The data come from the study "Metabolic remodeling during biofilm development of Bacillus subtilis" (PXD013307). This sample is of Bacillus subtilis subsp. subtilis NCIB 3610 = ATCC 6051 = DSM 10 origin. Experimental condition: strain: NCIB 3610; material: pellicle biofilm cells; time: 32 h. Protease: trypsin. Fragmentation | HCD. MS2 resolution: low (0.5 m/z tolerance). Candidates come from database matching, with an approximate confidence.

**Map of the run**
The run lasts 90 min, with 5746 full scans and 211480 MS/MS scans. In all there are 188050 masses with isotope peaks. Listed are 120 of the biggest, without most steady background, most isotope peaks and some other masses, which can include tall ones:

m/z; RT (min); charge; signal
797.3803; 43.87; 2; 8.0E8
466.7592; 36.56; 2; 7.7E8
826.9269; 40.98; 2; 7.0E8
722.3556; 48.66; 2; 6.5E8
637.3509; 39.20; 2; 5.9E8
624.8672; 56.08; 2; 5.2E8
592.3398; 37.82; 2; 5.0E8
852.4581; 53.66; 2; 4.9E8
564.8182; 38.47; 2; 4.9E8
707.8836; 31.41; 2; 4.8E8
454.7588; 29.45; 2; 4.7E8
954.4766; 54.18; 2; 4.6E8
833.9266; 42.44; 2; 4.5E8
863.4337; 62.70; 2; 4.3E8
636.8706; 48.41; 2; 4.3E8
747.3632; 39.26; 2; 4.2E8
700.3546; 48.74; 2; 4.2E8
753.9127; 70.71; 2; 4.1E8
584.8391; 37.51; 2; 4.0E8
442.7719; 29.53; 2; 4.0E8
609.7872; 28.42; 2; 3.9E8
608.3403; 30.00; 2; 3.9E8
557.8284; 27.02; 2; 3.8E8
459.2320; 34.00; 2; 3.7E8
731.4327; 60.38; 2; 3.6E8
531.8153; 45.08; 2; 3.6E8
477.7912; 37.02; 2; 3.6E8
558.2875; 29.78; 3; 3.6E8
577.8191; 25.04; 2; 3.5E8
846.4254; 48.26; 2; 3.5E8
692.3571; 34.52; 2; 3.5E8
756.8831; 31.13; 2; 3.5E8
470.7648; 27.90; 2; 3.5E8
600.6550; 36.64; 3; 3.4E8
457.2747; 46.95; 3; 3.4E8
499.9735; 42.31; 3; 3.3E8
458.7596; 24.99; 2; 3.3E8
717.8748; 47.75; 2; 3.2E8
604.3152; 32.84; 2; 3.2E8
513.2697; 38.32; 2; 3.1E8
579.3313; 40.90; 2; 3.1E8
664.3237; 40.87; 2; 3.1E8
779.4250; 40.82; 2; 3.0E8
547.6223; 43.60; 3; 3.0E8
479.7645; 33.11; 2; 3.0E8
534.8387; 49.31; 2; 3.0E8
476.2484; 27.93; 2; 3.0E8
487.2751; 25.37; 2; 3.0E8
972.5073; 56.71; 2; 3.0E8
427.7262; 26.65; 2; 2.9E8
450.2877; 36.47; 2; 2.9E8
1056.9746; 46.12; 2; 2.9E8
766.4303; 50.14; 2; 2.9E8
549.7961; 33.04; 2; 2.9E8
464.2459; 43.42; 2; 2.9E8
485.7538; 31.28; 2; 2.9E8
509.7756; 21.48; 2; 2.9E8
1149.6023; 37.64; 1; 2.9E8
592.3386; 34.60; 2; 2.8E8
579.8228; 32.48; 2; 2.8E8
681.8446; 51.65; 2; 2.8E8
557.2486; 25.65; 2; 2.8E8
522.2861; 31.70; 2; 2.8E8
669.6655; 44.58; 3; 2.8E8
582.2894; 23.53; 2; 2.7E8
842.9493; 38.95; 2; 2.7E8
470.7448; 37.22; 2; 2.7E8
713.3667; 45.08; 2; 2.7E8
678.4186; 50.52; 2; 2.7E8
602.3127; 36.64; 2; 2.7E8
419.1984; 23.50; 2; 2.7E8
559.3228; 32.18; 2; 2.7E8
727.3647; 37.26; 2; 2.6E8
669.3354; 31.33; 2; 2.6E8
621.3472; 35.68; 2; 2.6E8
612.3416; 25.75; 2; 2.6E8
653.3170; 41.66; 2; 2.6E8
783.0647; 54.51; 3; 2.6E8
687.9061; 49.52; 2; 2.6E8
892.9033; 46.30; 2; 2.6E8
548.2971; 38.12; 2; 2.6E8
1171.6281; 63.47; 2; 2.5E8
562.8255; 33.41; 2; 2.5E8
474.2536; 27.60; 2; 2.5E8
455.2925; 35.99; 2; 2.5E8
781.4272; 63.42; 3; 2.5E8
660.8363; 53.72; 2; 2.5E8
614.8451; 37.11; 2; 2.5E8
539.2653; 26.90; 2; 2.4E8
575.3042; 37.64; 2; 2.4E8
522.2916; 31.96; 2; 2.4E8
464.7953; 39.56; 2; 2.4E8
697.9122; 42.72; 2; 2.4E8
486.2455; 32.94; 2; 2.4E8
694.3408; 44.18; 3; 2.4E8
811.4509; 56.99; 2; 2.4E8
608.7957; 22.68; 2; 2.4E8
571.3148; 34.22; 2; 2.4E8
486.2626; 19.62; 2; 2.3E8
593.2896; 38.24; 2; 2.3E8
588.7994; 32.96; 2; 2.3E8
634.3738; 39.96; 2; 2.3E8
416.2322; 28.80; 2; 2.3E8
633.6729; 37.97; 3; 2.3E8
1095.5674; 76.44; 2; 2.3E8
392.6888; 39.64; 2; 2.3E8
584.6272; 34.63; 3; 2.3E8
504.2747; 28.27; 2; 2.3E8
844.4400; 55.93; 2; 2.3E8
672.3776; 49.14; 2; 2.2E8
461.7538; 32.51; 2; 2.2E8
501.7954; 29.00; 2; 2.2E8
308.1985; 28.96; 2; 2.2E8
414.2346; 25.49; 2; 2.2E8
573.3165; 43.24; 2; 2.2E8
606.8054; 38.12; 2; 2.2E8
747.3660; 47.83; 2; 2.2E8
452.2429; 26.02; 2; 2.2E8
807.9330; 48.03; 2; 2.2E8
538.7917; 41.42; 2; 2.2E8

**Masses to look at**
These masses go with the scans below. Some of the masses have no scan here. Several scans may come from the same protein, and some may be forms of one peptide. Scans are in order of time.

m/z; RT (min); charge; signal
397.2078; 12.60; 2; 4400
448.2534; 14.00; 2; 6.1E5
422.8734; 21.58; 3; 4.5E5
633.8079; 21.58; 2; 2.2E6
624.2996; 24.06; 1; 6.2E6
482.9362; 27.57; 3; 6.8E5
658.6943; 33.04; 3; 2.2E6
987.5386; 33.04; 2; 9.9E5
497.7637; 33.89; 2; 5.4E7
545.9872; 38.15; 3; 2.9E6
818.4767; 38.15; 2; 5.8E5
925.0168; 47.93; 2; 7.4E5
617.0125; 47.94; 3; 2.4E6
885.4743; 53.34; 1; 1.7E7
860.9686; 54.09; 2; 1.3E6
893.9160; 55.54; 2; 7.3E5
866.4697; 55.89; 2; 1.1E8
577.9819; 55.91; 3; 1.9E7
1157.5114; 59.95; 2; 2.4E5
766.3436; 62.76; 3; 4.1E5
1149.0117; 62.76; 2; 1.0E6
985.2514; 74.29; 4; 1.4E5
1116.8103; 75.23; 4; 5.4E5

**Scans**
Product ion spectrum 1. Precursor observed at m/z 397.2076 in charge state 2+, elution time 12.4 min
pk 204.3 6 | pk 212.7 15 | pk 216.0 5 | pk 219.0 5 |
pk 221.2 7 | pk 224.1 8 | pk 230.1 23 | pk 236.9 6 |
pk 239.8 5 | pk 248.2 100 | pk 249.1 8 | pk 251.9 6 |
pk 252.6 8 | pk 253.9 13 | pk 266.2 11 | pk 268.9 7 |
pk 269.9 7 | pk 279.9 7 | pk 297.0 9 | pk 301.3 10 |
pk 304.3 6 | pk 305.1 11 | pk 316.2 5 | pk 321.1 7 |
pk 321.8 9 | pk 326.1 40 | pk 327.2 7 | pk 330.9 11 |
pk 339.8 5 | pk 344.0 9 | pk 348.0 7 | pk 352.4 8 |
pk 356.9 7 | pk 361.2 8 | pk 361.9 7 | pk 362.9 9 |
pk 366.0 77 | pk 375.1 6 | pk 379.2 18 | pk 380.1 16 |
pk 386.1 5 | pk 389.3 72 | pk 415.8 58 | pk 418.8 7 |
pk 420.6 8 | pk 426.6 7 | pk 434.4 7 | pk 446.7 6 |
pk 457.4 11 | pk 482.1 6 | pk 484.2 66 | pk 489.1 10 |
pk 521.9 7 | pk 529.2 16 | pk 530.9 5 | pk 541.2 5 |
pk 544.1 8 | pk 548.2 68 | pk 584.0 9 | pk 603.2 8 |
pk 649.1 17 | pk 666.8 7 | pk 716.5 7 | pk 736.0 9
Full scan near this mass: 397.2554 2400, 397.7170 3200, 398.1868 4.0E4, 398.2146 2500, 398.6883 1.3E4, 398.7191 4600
Annotation: nothing assigned
Potential peptides: no confident match

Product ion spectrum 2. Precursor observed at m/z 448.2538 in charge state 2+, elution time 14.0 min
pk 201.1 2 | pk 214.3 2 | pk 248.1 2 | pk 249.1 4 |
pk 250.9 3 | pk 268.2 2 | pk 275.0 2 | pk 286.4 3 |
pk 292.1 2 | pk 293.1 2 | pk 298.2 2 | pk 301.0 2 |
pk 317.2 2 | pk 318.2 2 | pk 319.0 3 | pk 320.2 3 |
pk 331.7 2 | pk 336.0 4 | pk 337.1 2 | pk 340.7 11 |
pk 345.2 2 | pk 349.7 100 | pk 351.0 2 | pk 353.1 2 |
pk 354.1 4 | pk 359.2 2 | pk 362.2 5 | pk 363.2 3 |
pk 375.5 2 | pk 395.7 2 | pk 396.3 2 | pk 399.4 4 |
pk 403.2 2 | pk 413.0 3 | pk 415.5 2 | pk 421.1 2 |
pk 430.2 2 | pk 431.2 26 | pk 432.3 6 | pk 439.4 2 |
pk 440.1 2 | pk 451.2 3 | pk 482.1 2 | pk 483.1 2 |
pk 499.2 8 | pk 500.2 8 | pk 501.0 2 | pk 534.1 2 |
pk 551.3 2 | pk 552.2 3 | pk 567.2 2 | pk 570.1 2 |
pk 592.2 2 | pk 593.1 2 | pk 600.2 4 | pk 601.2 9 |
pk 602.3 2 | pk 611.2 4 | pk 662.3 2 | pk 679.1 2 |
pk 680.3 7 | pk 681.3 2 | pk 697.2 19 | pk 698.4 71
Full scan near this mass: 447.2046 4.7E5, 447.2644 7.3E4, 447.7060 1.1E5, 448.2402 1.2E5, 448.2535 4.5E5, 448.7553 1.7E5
Annotation: 248.1: y(2)+ +TK | 362.2: y(3)+ +N | 499.2: y(4)+ +H | 600.2: y(5)+ +T | 697.2: y(6)+ +P | 349.7: y(6)++ | 345.2: y(3)-NH3+ | 680.3: y(6)-NH3+ | 681.3: y(6)-NH3+ isotope
Potential peptides:
1. VVPTHNTK (very high, 98%)

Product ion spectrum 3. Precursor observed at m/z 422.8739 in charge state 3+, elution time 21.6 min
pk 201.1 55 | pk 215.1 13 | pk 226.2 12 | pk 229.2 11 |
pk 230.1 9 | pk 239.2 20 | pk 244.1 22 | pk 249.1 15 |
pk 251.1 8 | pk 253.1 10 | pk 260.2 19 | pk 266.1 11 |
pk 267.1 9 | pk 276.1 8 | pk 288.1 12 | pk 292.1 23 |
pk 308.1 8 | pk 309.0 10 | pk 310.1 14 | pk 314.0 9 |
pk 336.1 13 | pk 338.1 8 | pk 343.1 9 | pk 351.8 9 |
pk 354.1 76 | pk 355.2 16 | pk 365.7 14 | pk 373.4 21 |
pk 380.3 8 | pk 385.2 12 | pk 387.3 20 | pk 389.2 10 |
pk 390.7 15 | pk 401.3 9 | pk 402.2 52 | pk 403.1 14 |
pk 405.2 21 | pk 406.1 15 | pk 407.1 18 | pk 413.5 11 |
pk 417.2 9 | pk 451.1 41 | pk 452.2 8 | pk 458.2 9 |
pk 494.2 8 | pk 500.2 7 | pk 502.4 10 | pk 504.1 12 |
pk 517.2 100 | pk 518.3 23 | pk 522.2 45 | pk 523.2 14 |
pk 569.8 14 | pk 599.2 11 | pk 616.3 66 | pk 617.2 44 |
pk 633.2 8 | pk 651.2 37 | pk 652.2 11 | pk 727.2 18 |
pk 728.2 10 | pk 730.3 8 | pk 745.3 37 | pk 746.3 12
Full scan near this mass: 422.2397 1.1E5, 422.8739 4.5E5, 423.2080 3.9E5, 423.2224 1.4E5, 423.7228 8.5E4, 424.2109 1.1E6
Annotation: 288.1: y(2)+ +IR | 402.2: y(3)+ +N | 517.2: y(4)+ +D | 616.3: y(5)+ +V | 745.3: y(6)+ +E | 373.4: y(6)++ | 354.1: b(3)+ +HTD | 451.1: b(4)+ +P | 226.2: b(4)++ | 522.2: b(5)+ +A | 651.2: b(6)+ +E | 385.2: y(3)-NH3+ | 500.2: y(4)-NH3+ | 336.1: b(3)-H2O+ | 504.1: b(5)-H2O+ | 633.2: b(6)-H2O+ | 355.2: b(3)+ isotope | 403.1: y(3)+ isotope | 452.2: b(4)+ isotope | 518.3: y(4)+ isotope | 523.2: b(5)+ isotope | 652.2: b(6)+ isotope | 746.3: y(6)+ isotope
Potential peptides:
1. HTDPAEVDNIR (very high, 99%)

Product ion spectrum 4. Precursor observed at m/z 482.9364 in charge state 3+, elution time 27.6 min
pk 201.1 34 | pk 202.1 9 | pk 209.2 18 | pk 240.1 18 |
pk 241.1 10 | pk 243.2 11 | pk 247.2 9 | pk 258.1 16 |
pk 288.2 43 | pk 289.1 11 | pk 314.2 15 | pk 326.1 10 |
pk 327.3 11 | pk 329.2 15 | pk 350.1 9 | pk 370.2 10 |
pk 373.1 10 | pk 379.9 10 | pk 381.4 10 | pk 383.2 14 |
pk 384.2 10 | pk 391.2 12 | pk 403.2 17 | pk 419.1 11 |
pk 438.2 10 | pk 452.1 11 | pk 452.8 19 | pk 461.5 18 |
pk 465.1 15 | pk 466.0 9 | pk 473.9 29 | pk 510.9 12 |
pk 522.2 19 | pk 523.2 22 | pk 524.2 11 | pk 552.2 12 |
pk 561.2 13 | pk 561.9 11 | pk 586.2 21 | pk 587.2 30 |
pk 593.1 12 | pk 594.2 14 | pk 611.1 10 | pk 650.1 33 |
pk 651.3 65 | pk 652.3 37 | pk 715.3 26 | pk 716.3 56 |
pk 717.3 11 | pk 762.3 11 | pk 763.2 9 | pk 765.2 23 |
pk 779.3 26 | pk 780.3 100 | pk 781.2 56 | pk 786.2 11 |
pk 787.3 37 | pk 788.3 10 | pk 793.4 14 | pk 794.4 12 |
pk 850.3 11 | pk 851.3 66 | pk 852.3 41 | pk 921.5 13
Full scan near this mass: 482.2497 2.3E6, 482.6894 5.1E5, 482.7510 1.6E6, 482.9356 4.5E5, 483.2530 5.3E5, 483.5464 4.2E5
Annotation: 438.2: y(3)+ +YKK | 552.2: y(4)+ +N | 793.4: y(6)+ +IQ | 921.5: y(7)+ +Q | 461.5: y(7)++ | 510.9: y(8)++ +V | 611.1: y(10)++ +VT | 326.1: b(3)+ +EPV | 587.2: b(10)++ | 651.3: b(11)++ +K | 209.2: b(2)-H2O+
Potential peptides:
1. EPVTVQIQNYKK (high, 90%)

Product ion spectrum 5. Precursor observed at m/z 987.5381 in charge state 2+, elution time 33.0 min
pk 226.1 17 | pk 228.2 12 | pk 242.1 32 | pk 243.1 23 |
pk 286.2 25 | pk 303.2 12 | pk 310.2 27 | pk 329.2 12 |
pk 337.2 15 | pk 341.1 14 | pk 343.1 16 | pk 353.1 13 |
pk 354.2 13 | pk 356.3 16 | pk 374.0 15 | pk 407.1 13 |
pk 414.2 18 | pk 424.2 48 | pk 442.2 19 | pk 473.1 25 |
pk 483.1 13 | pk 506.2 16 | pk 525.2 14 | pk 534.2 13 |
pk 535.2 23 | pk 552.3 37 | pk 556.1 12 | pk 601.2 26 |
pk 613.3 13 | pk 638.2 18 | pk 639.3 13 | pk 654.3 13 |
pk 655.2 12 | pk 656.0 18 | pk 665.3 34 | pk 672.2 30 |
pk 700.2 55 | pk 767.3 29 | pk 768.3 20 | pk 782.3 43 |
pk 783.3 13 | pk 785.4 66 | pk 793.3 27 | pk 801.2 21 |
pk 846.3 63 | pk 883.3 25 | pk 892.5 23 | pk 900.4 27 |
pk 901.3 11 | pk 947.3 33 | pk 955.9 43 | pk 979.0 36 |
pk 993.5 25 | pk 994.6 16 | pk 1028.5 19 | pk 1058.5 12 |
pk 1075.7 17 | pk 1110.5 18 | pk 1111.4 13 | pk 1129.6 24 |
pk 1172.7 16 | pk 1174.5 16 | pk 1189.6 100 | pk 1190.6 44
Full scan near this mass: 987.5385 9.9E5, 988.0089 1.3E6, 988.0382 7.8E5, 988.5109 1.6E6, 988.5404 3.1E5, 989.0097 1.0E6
Annotation: 310.2: y(2)+ +YK | 424.2: y(3)+ +N | 552.3: y(4)+ +Q | 665.3: y(5)+ +I | 793.3: y(6)+ +Q | 892.5: y(7)+ +V | 993.5: y(8)+ +T | 1189.6: y(10)+ +PV | 286.2: b(3)+ +TAL | 414.2: b(4)+ +Q | 785.4: b(7)+ +NKE | 534.2: y(4)-H2O+ | 535.2: y(4)-NH3+ | 1172.7: y(10)-NH3+ | 638.2: b(6)-H2O+ | 994.6: y(8)+ isotope | 1190.6: y(10)+ isotope
Potential peptides:
1. TALQNKEPVTVQIQNYK (very high, 99%)

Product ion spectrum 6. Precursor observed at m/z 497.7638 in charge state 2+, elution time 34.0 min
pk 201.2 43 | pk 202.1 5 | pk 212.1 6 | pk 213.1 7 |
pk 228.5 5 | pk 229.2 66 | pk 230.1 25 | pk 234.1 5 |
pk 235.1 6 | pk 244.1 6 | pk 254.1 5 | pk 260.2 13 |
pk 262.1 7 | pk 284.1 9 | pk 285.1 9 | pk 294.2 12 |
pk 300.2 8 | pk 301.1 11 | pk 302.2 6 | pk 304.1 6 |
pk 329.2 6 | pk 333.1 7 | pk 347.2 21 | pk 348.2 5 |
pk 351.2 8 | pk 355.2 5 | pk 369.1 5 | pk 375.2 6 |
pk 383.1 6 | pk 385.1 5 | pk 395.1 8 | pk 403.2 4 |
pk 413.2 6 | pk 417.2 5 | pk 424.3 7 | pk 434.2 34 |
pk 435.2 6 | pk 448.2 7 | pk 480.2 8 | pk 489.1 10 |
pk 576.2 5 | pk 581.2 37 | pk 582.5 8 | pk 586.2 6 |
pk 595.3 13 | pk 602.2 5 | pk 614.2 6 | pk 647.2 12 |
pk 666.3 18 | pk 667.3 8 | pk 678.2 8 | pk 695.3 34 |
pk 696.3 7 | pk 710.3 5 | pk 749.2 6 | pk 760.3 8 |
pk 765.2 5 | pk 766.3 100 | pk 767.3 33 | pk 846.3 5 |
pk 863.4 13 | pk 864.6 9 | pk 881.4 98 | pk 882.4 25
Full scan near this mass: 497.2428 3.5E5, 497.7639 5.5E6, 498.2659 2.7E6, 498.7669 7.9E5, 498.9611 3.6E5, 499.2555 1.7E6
Annotation: 260.2: y(2)+ +LK | 347.2: y(3)+ +S | 434.2: y(4)+ +S | 581.2: y(5)+ +F | 695.3: y(6)+ +N | 766.3: y(7)+ +A | 881.4: y(8)+ +D | 229.2: b(2)+ +LD | 300.2: b(3)+ +A | 329.2: y(3)-H2O+ | 417.2: y(4)-NH3+ | 678.2: y(6)-NH3+ | 863.4: y(8)-H2O+ | 201.2: a(2)+ | 435.2: y(4)+ isotope | 696.3: y(6)+ isotope | 767.3: y(7)+ isotope | 882.4: y(8)+ isotope
Potential peptides:
1. LDANFSSLK (very high, 99%)

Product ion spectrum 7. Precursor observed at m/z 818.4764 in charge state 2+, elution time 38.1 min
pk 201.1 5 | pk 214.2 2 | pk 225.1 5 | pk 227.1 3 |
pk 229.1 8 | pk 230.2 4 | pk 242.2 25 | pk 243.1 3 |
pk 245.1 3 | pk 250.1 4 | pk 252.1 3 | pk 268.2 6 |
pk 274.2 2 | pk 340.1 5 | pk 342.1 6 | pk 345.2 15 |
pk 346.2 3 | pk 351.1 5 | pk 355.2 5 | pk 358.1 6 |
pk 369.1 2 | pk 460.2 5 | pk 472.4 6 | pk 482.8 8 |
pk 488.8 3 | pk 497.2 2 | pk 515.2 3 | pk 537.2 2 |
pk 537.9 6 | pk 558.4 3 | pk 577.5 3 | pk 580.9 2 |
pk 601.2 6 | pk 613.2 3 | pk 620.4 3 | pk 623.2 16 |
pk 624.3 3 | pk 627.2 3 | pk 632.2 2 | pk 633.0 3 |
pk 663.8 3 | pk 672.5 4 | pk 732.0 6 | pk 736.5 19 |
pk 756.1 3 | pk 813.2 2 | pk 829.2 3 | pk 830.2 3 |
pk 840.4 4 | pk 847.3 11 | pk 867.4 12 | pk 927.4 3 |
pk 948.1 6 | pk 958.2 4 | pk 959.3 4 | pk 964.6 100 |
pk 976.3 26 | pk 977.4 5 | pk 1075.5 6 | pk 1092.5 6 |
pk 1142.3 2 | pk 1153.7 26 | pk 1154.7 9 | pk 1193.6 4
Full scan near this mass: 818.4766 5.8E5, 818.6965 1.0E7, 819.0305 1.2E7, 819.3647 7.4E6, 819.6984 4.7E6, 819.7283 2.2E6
Annotation: 840.4: y(7)+ | 927.4: y(8)+ +S | 1153.7: y(10)+ +PE | 242.2: b(2)+ +LQ | 355.2: b(3)+ +I | 225.1: b(2)-NH3+ | 214.2: a(2)+ | 964.6: a(9)+ | 1154.7: y(10)+ isotope
Potential peptides:
1. LQIQPESPVVELKR (high, 90%)

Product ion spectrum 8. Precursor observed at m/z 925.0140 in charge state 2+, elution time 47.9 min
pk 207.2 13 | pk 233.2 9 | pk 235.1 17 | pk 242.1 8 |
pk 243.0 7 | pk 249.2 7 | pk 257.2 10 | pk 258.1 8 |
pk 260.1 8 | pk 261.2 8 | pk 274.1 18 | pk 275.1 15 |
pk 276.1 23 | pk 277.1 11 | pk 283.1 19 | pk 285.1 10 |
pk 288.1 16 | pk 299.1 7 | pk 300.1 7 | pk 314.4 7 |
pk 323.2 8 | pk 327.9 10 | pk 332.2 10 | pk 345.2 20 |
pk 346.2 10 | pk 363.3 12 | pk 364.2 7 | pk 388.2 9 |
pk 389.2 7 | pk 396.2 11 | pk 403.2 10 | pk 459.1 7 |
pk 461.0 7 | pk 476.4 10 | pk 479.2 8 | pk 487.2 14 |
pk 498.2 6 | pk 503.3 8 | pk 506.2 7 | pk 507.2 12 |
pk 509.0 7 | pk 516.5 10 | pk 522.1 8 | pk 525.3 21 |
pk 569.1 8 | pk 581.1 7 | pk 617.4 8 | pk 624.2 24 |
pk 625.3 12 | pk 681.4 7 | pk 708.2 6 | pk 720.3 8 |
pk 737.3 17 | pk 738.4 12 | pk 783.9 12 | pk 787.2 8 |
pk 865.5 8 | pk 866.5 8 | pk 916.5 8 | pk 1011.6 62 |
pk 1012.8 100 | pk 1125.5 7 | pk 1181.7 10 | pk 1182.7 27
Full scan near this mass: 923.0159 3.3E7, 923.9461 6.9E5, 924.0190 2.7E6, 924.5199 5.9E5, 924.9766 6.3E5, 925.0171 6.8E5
Annotation: 388.2: y(3)+ +IKK | 487.2: y(4)+ +V | 1011.6: y(9)+ | 506.2: y(9)++ | 1181.7: y(11)+ +GI | 257.2: y(2)-H2O+ | 288.1: b(3)-H2O+ | 503.3: b(5)-H2O+ | 708.2: b(7)-NH3+
Potential peptides:
1. ASFQSFGIPGQLEVIKK (high, 90%)

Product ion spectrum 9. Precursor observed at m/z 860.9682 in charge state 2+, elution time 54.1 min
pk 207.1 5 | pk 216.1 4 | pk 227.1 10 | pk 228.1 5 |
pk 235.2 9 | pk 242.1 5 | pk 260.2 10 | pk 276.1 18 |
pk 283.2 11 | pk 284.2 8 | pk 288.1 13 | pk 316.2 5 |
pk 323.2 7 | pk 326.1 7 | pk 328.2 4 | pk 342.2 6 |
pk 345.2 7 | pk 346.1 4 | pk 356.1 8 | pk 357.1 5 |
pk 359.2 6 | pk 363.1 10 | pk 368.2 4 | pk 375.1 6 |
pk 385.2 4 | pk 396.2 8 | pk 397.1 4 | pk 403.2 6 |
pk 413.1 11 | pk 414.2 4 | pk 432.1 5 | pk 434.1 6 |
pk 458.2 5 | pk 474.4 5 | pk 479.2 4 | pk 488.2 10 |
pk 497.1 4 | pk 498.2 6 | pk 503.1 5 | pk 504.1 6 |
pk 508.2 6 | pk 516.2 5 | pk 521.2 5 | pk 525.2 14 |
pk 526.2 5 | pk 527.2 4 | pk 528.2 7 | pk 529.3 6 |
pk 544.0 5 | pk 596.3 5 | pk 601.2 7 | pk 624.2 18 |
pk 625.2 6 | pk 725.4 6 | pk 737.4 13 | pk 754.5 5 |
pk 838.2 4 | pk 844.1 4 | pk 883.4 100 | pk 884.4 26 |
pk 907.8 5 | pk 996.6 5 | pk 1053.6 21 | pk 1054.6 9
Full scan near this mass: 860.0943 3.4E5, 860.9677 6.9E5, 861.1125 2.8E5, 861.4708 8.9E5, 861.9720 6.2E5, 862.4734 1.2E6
Against scan 8, this peptide measures about 128.09 Da lighter. Moved by the same mass: scan 8's y(3)+ to 260.2 (y(2)+ here), y(4)+ to 359.2 (y(3)+ here), y(9)+ to 883.4 (y(8)+ here), y(11)+ to 1053.6 (y(10)+ here).
Annotation: 260.2: y(2)+ +IK | 359.2: y(3)+ +V | 488.2: y(4)+ +E | 883.4: y(8)+ | 996.6: y(9)+ +I | 1053.6: y(10)+ +G | 434.1: b(4)+ | 521.2: b(5)+ +S | 725.4: b(7)+ +FG | 242.1: y(2)-H2O+ | 342.2: y(3)-NH3+ | 288.1: b(3)-H2O+ | 503.1: b(5)-H2O+ | 504.1: b(5)-NH3+ | 884.4: y(8)+ isotope | 1054.6: y(10)+ isotope
Potential peptides:
1. ASFQSFGIPGQLEVIK (very high, 99%)

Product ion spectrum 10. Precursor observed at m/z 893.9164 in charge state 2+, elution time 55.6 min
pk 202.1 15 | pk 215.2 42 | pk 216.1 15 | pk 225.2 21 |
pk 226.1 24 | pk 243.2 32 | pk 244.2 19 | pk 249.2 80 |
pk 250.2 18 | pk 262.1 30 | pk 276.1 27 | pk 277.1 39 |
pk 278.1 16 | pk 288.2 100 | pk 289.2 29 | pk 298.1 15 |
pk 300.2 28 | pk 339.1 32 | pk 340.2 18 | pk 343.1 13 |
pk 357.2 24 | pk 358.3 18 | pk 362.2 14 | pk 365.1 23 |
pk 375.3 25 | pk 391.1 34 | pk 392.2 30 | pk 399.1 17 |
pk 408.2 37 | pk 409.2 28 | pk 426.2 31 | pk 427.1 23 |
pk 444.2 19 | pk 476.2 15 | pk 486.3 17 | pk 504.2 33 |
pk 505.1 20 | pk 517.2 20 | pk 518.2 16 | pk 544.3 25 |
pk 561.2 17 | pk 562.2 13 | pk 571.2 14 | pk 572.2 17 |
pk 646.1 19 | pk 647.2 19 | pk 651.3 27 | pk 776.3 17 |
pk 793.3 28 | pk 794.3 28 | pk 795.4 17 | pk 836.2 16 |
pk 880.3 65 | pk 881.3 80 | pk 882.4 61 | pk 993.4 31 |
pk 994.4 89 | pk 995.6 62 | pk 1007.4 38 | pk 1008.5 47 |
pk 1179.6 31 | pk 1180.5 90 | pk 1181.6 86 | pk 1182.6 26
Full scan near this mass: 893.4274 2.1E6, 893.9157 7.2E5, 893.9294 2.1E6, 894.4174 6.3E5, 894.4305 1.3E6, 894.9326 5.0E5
Annotation: 262.1: y(2)+ +DK | 375.3: y(3)+ +I | 504.2: y(4)+ +E | 651.3: y(5)+ +F | 1007.4: y(9)+ | 277.1: b(2)+ +YL | 357.2: y(3)-H2O+ | 486.3: y(4)-H2O+ | 249.2: a(2)+
Potential peptides:
1. YLDC[Carbamidomethyl]DIGDALFEIDK (very high, 99%)

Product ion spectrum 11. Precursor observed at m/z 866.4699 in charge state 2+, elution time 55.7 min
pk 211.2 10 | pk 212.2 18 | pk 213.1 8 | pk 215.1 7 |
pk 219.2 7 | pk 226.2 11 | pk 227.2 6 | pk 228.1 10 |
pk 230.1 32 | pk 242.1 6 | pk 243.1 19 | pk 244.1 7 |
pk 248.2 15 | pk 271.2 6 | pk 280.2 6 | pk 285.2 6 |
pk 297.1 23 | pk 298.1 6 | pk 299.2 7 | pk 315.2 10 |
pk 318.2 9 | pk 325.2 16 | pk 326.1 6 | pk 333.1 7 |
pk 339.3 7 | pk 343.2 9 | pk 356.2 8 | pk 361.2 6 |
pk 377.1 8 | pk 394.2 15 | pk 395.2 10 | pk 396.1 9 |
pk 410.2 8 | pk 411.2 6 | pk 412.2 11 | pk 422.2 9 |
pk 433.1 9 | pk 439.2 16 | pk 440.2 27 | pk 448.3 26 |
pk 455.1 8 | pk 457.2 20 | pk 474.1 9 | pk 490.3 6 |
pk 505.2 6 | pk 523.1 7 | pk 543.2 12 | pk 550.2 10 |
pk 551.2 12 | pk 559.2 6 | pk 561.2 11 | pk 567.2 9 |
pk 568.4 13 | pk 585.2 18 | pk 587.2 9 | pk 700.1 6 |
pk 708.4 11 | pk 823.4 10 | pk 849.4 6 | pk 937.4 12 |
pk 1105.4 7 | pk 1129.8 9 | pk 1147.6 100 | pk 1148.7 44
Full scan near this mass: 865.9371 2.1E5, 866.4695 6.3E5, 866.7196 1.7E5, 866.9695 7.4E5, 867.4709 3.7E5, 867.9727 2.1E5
Annotation: 248.2: y(2)+ +TK | 361.2: y(3)+ +L | 448.3: y(4)+ +S | 561.2: y(5)+ +L | 708.4: y(6)+ +F | 823.4: y(7)+ +D | 937.4: y(8)+ +N | 1147.6: y(10)+ +PI | 230.1: b(3)+ +AGT | 343.2: b(4)+ +L | 457.2: b(5)+ +N | 585.2: b(6)+ +Q | 325.2: b(4)-H2O+ | 439.2: b(5)-H2O+ | 440.2: b(5)-NH3+ | 567.2: b(6)-H2O+ | 315.2: a(4)+ | 1148.7: y(10)+ isotope
Potential peptides:
1. AGTLNQPINDFLSLTK (very high, 99%)

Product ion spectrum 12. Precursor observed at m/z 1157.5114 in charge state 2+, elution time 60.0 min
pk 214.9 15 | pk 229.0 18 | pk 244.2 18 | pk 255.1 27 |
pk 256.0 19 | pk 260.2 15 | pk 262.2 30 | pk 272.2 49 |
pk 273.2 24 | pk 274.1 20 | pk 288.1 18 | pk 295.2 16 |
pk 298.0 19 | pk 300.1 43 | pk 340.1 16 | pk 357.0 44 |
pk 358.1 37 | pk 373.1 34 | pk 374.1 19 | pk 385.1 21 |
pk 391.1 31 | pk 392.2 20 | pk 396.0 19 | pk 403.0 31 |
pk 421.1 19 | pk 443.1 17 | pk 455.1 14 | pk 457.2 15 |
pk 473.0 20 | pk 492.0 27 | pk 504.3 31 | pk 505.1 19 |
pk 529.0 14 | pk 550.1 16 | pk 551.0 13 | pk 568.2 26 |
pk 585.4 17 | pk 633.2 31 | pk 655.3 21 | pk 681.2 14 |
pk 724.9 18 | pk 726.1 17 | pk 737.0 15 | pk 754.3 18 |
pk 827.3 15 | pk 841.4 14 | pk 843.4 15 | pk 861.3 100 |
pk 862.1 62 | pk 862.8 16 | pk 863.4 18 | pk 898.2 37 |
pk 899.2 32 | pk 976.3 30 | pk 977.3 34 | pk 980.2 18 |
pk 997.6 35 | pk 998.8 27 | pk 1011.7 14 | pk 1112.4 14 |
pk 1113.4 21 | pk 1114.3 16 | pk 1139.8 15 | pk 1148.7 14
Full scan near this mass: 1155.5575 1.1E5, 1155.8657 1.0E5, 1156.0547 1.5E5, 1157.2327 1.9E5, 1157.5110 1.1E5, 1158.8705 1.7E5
Annotation: 262.2: y(2)+ +DK | 391.1: y(3)+ +E | 504.3: y(4)+ +I | 633.2: y(5)+ +E | 861.3: y(7)+ +PM | 976.3: y(8)+ +D | 421.1: b(4)+ | 568.2: b(5)+ +F | 754.3: b(6)+ +W | 997.6: b(8)+ +NE | 843.4: y(7)-H2O+ | 403.0: b(4)-H2O+ | 550.1: b(5)-H2O+ | 980.2: b(8)-NH3+ | 862.1: y(7)+ isotope
Potential peptides:
1. DGTM[Oxidation]FWNELNIDPMEIEDK at M+1 (very high, 98%)

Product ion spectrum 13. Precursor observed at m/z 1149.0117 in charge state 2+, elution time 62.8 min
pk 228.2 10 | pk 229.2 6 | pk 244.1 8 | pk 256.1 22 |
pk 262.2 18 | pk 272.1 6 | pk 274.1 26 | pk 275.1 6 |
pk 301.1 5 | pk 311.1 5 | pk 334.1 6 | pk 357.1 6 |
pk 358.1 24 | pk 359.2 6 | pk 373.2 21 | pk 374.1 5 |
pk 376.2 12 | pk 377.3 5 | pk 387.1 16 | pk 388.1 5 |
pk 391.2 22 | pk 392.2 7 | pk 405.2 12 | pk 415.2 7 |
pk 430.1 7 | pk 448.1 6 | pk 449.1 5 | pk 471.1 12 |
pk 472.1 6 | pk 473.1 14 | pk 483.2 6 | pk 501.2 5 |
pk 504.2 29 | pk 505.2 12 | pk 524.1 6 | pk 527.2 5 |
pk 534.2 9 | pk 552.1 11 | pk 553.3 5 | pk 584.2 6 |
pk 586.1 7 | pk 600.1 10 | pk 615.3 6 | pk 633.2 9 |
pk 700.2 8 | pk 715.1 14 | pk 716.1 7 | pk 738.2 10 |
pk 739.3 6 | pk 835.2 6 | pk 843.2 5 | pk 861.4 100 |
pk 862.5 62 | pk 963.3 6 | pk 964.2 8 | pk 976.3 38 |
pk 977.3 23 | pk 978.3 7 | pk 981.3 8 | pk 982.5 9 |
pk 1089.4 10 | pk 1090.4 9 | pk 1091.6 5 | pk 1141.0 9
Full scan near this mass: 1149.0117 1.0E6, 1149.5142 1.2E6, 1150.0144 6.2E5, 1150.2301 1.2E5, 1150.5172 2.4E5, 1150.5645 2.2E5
Annotation: 262.2: y(2)+ +DK | 391.2: y(3)+ +E | 504.2: y(4)+ +I | 633.2: y(5)+ +E | 861.4: y(7)+ +PM | 976.3: y(8)+ +D | 1089.4: y(9)+ +I | 274.1: b(3)+ +DGT | 405.2: b(4)+ +M | 552.1: b(5)+ +F | 738.2: b(6)+ +W | 981.3: b(8)+ +NE | 244.1: y(2)-H2O+ | 373.2: y(3)-H2O+ | 615.3: y(5)-H2O+ | 256.1: b(3)-H2O+ | 387.1: b(4)-H2O+ | 534.2: b(5)-H2O+ | 835.2: b(7)-NH3+ | 963.3: b(8)-H2O+ | 964.2: b(8)-NH3+ | 524.1: a(5)+ | 1141.0: parent-NH3++ | 392.2: y(3)+ isotope | 505.2: y(4)+ isotope | 739.3: b(6)+ isotope | 862.5: y(7)+ isotope | 977.3: y(8)+ isotope
Potential peptides:
1. DGTMFWNELNIDPMEIEDK (very high, 99%)

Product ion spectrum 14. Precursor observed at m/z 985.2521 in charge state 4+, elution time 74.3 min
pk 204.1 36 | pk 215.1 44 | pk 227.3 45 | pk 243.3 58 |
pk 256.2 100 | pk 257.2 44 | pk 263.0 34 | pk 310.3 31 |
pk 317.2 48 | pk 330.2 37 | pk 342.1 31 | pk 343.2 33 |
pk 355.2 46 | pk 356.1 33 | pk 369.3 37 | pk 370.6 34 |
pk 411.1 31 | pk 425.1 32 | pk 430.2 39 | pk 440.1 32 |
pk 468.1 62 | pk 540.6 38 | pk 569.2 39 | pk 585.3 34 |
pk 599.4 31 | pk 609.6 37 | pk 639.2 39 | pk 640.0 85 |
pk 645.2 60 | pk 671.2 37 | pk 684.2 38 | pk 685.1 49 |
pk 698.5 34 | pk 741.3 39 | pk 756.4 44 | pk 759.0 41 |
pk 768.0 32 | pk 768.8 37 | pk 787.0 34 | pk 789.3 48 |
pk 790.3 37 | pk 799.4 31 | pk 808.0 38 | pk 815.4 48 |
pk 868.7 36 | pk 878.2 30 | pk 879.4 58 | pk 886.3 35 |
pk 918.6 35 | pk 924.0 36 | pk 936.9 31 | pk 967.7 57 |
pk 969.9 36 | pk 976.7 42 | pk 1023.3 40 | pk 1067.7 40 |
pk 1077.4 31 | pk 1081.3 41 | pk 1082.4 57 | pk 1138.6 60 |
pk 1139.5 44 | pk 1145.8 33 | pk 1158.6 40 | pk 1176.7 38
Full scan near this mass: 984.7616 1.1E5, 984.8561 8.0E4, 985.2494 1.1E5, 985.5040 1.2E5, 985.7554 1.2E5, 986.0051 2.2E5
Annotation: 204.1: y(2)+ +GK | 317.2: y(3)+ +L | 430.2: y(4)+ +I | 789.3: y(7)+ +TEE | 918.6: y(8)+ +E | 1138.6: y(10)+ +GY | 256.2: b(3)+ +VGV | 355.2: b(4)+ +V | 1139.5: y(10)+ isotope
Potential peptides:
1. VGVVITDPALEDNPIVYVNQGFVQMTGYETEEILGK (high, 90%)

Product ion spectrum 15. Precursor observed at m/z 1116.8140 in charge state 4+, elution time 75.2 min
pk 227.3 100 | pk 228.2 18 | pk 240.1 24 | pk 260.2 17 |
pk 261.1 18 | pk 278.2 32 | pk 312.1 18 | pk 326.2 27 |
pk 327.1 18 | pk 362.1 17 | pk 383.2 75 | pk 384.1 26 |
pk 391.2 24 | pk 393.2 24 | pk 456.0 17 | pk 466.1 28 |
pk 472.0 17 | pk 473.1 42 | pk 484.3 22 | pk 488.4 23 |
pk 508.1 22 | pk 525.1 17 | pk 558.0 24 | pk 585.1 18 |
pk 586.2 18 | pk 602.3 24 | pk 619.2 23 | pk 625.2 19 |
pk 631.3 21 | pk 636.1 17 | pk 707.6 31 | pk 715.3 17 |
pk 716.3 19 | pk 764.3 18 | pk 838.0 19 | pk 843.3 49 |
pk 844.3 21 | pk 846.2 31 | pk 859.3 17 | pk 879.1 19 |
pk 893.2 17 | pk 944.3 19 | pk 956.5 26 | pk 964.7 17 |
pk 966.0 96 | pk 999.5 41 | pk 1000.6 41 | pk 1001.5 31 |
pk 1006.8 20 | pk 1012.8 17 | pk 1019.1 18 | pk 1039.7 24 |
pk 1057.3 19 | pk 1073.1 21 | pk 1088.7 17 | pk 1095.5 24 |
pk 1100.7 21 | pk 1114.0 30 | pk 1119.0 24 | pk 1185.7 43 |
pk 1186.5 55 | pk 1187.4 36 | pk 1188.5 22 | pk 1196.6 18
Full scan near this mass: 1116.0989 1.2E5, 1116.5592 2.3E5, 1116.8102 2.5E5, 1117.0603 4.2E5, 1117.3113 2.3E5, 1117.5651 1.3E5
Annotation: 260.2: y(2)+ +LK | 488.4: y(4)+ +DI | 625.2: y(5)+ +H | 843.3: y(7)+ +SM | 472.0: y(8)++ +V | 999.5: y(9)+ +G | 558.0: y(10)++ +D | 1185.7: y(11)+ +A | 1095.5: y(20)++ | 227.3: b(2)+ +IL | 619.2: b(5)+ +YND | 602.3: b(5)-NH3+ | 716.3: b(6)-H2O+ | 844.3: y(7)+ isotope
Potential peptides:
1. ILYNDDQPLTFEVTHYPLDLFPGIDTFIADGVSMHDILK at M+1 (high, 90%)

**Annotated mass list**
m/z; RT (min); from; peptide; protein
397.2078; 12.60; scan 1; unlabelled; -
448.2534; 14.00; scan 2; VVPTHNTK; yurK
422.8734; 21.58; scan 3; HTDPAEVDNIR; pfyP
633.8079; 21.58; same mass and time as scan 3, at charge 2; HTDPAEVDNIR; pfyP
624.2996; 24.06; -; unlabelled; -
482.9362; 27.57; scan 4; EPVTVQIQNYKK; pfyP
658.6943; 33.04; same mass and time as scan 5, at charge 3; TALQNKEPVTVQIQNYK; pfyP
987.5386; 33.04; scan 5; TALQNKEPVTVQIQNYK; pfyP
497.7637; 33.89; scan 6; LDANFSSLK; pfyP
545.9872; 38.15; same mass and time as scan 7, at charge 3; LQIQPESPVVELKR; yurK
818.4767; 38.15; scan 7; LQIQPESPVVELKR; yurK
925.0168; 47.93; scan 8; ASFQSFGIPGQLEVIKK; pfyP
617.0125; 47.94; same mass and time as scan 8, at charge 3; ASFQSFGIPGQLEVIKK; pfyP
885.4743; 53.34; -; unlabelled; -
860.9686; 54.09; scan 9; ASFQSFGIPGQLEVIK; pfyP
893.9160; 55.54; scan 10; YLDC[Carbamidomethyl]DIGDALFEIDK; yurK
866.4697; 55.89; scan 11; AGTLNQPINDFLSLTK; yvzA
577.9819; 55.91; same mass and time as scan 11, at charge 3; AGTLNQPINDFLSLTK; yvzA
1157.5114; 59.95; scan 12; DGTM[Oxidation]FWNELNIDPMEIEDK at M+1; pfyP
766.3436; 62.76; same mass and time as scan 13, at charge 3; DGTMFWNELNIDPMEIEDK; pfyP
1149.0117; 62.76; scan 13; DGTMFWNELNIDPMEIEDK; pfyP
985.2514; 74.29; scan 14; VGVVITDPALEDNPIVYVNQGFVQMTGYETEEILGK; pfyP
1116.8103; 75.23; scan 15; ILYNDDQPLTFEVTHYPLDLFPGIDTFIADGVSMHDILK at M+1; yurK

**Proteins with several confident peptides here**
- Scans 2, 7, 10 and 15: 4 peptides of Uncharacterized HTH-type transcriptional regulator YurK (yurK, O32152). These scans cover residues 119-171, 176-183 and 197-211 of its 242 residues.
- Scans 3, 4, 5, 6, 8, 9, 12, 13 and 14: 8 peptides of Blue-light photoreceptor (pfyP, O34627). These scans cover residues 2-18, 25-60, 69-116 and 238-246 of its 261 residues.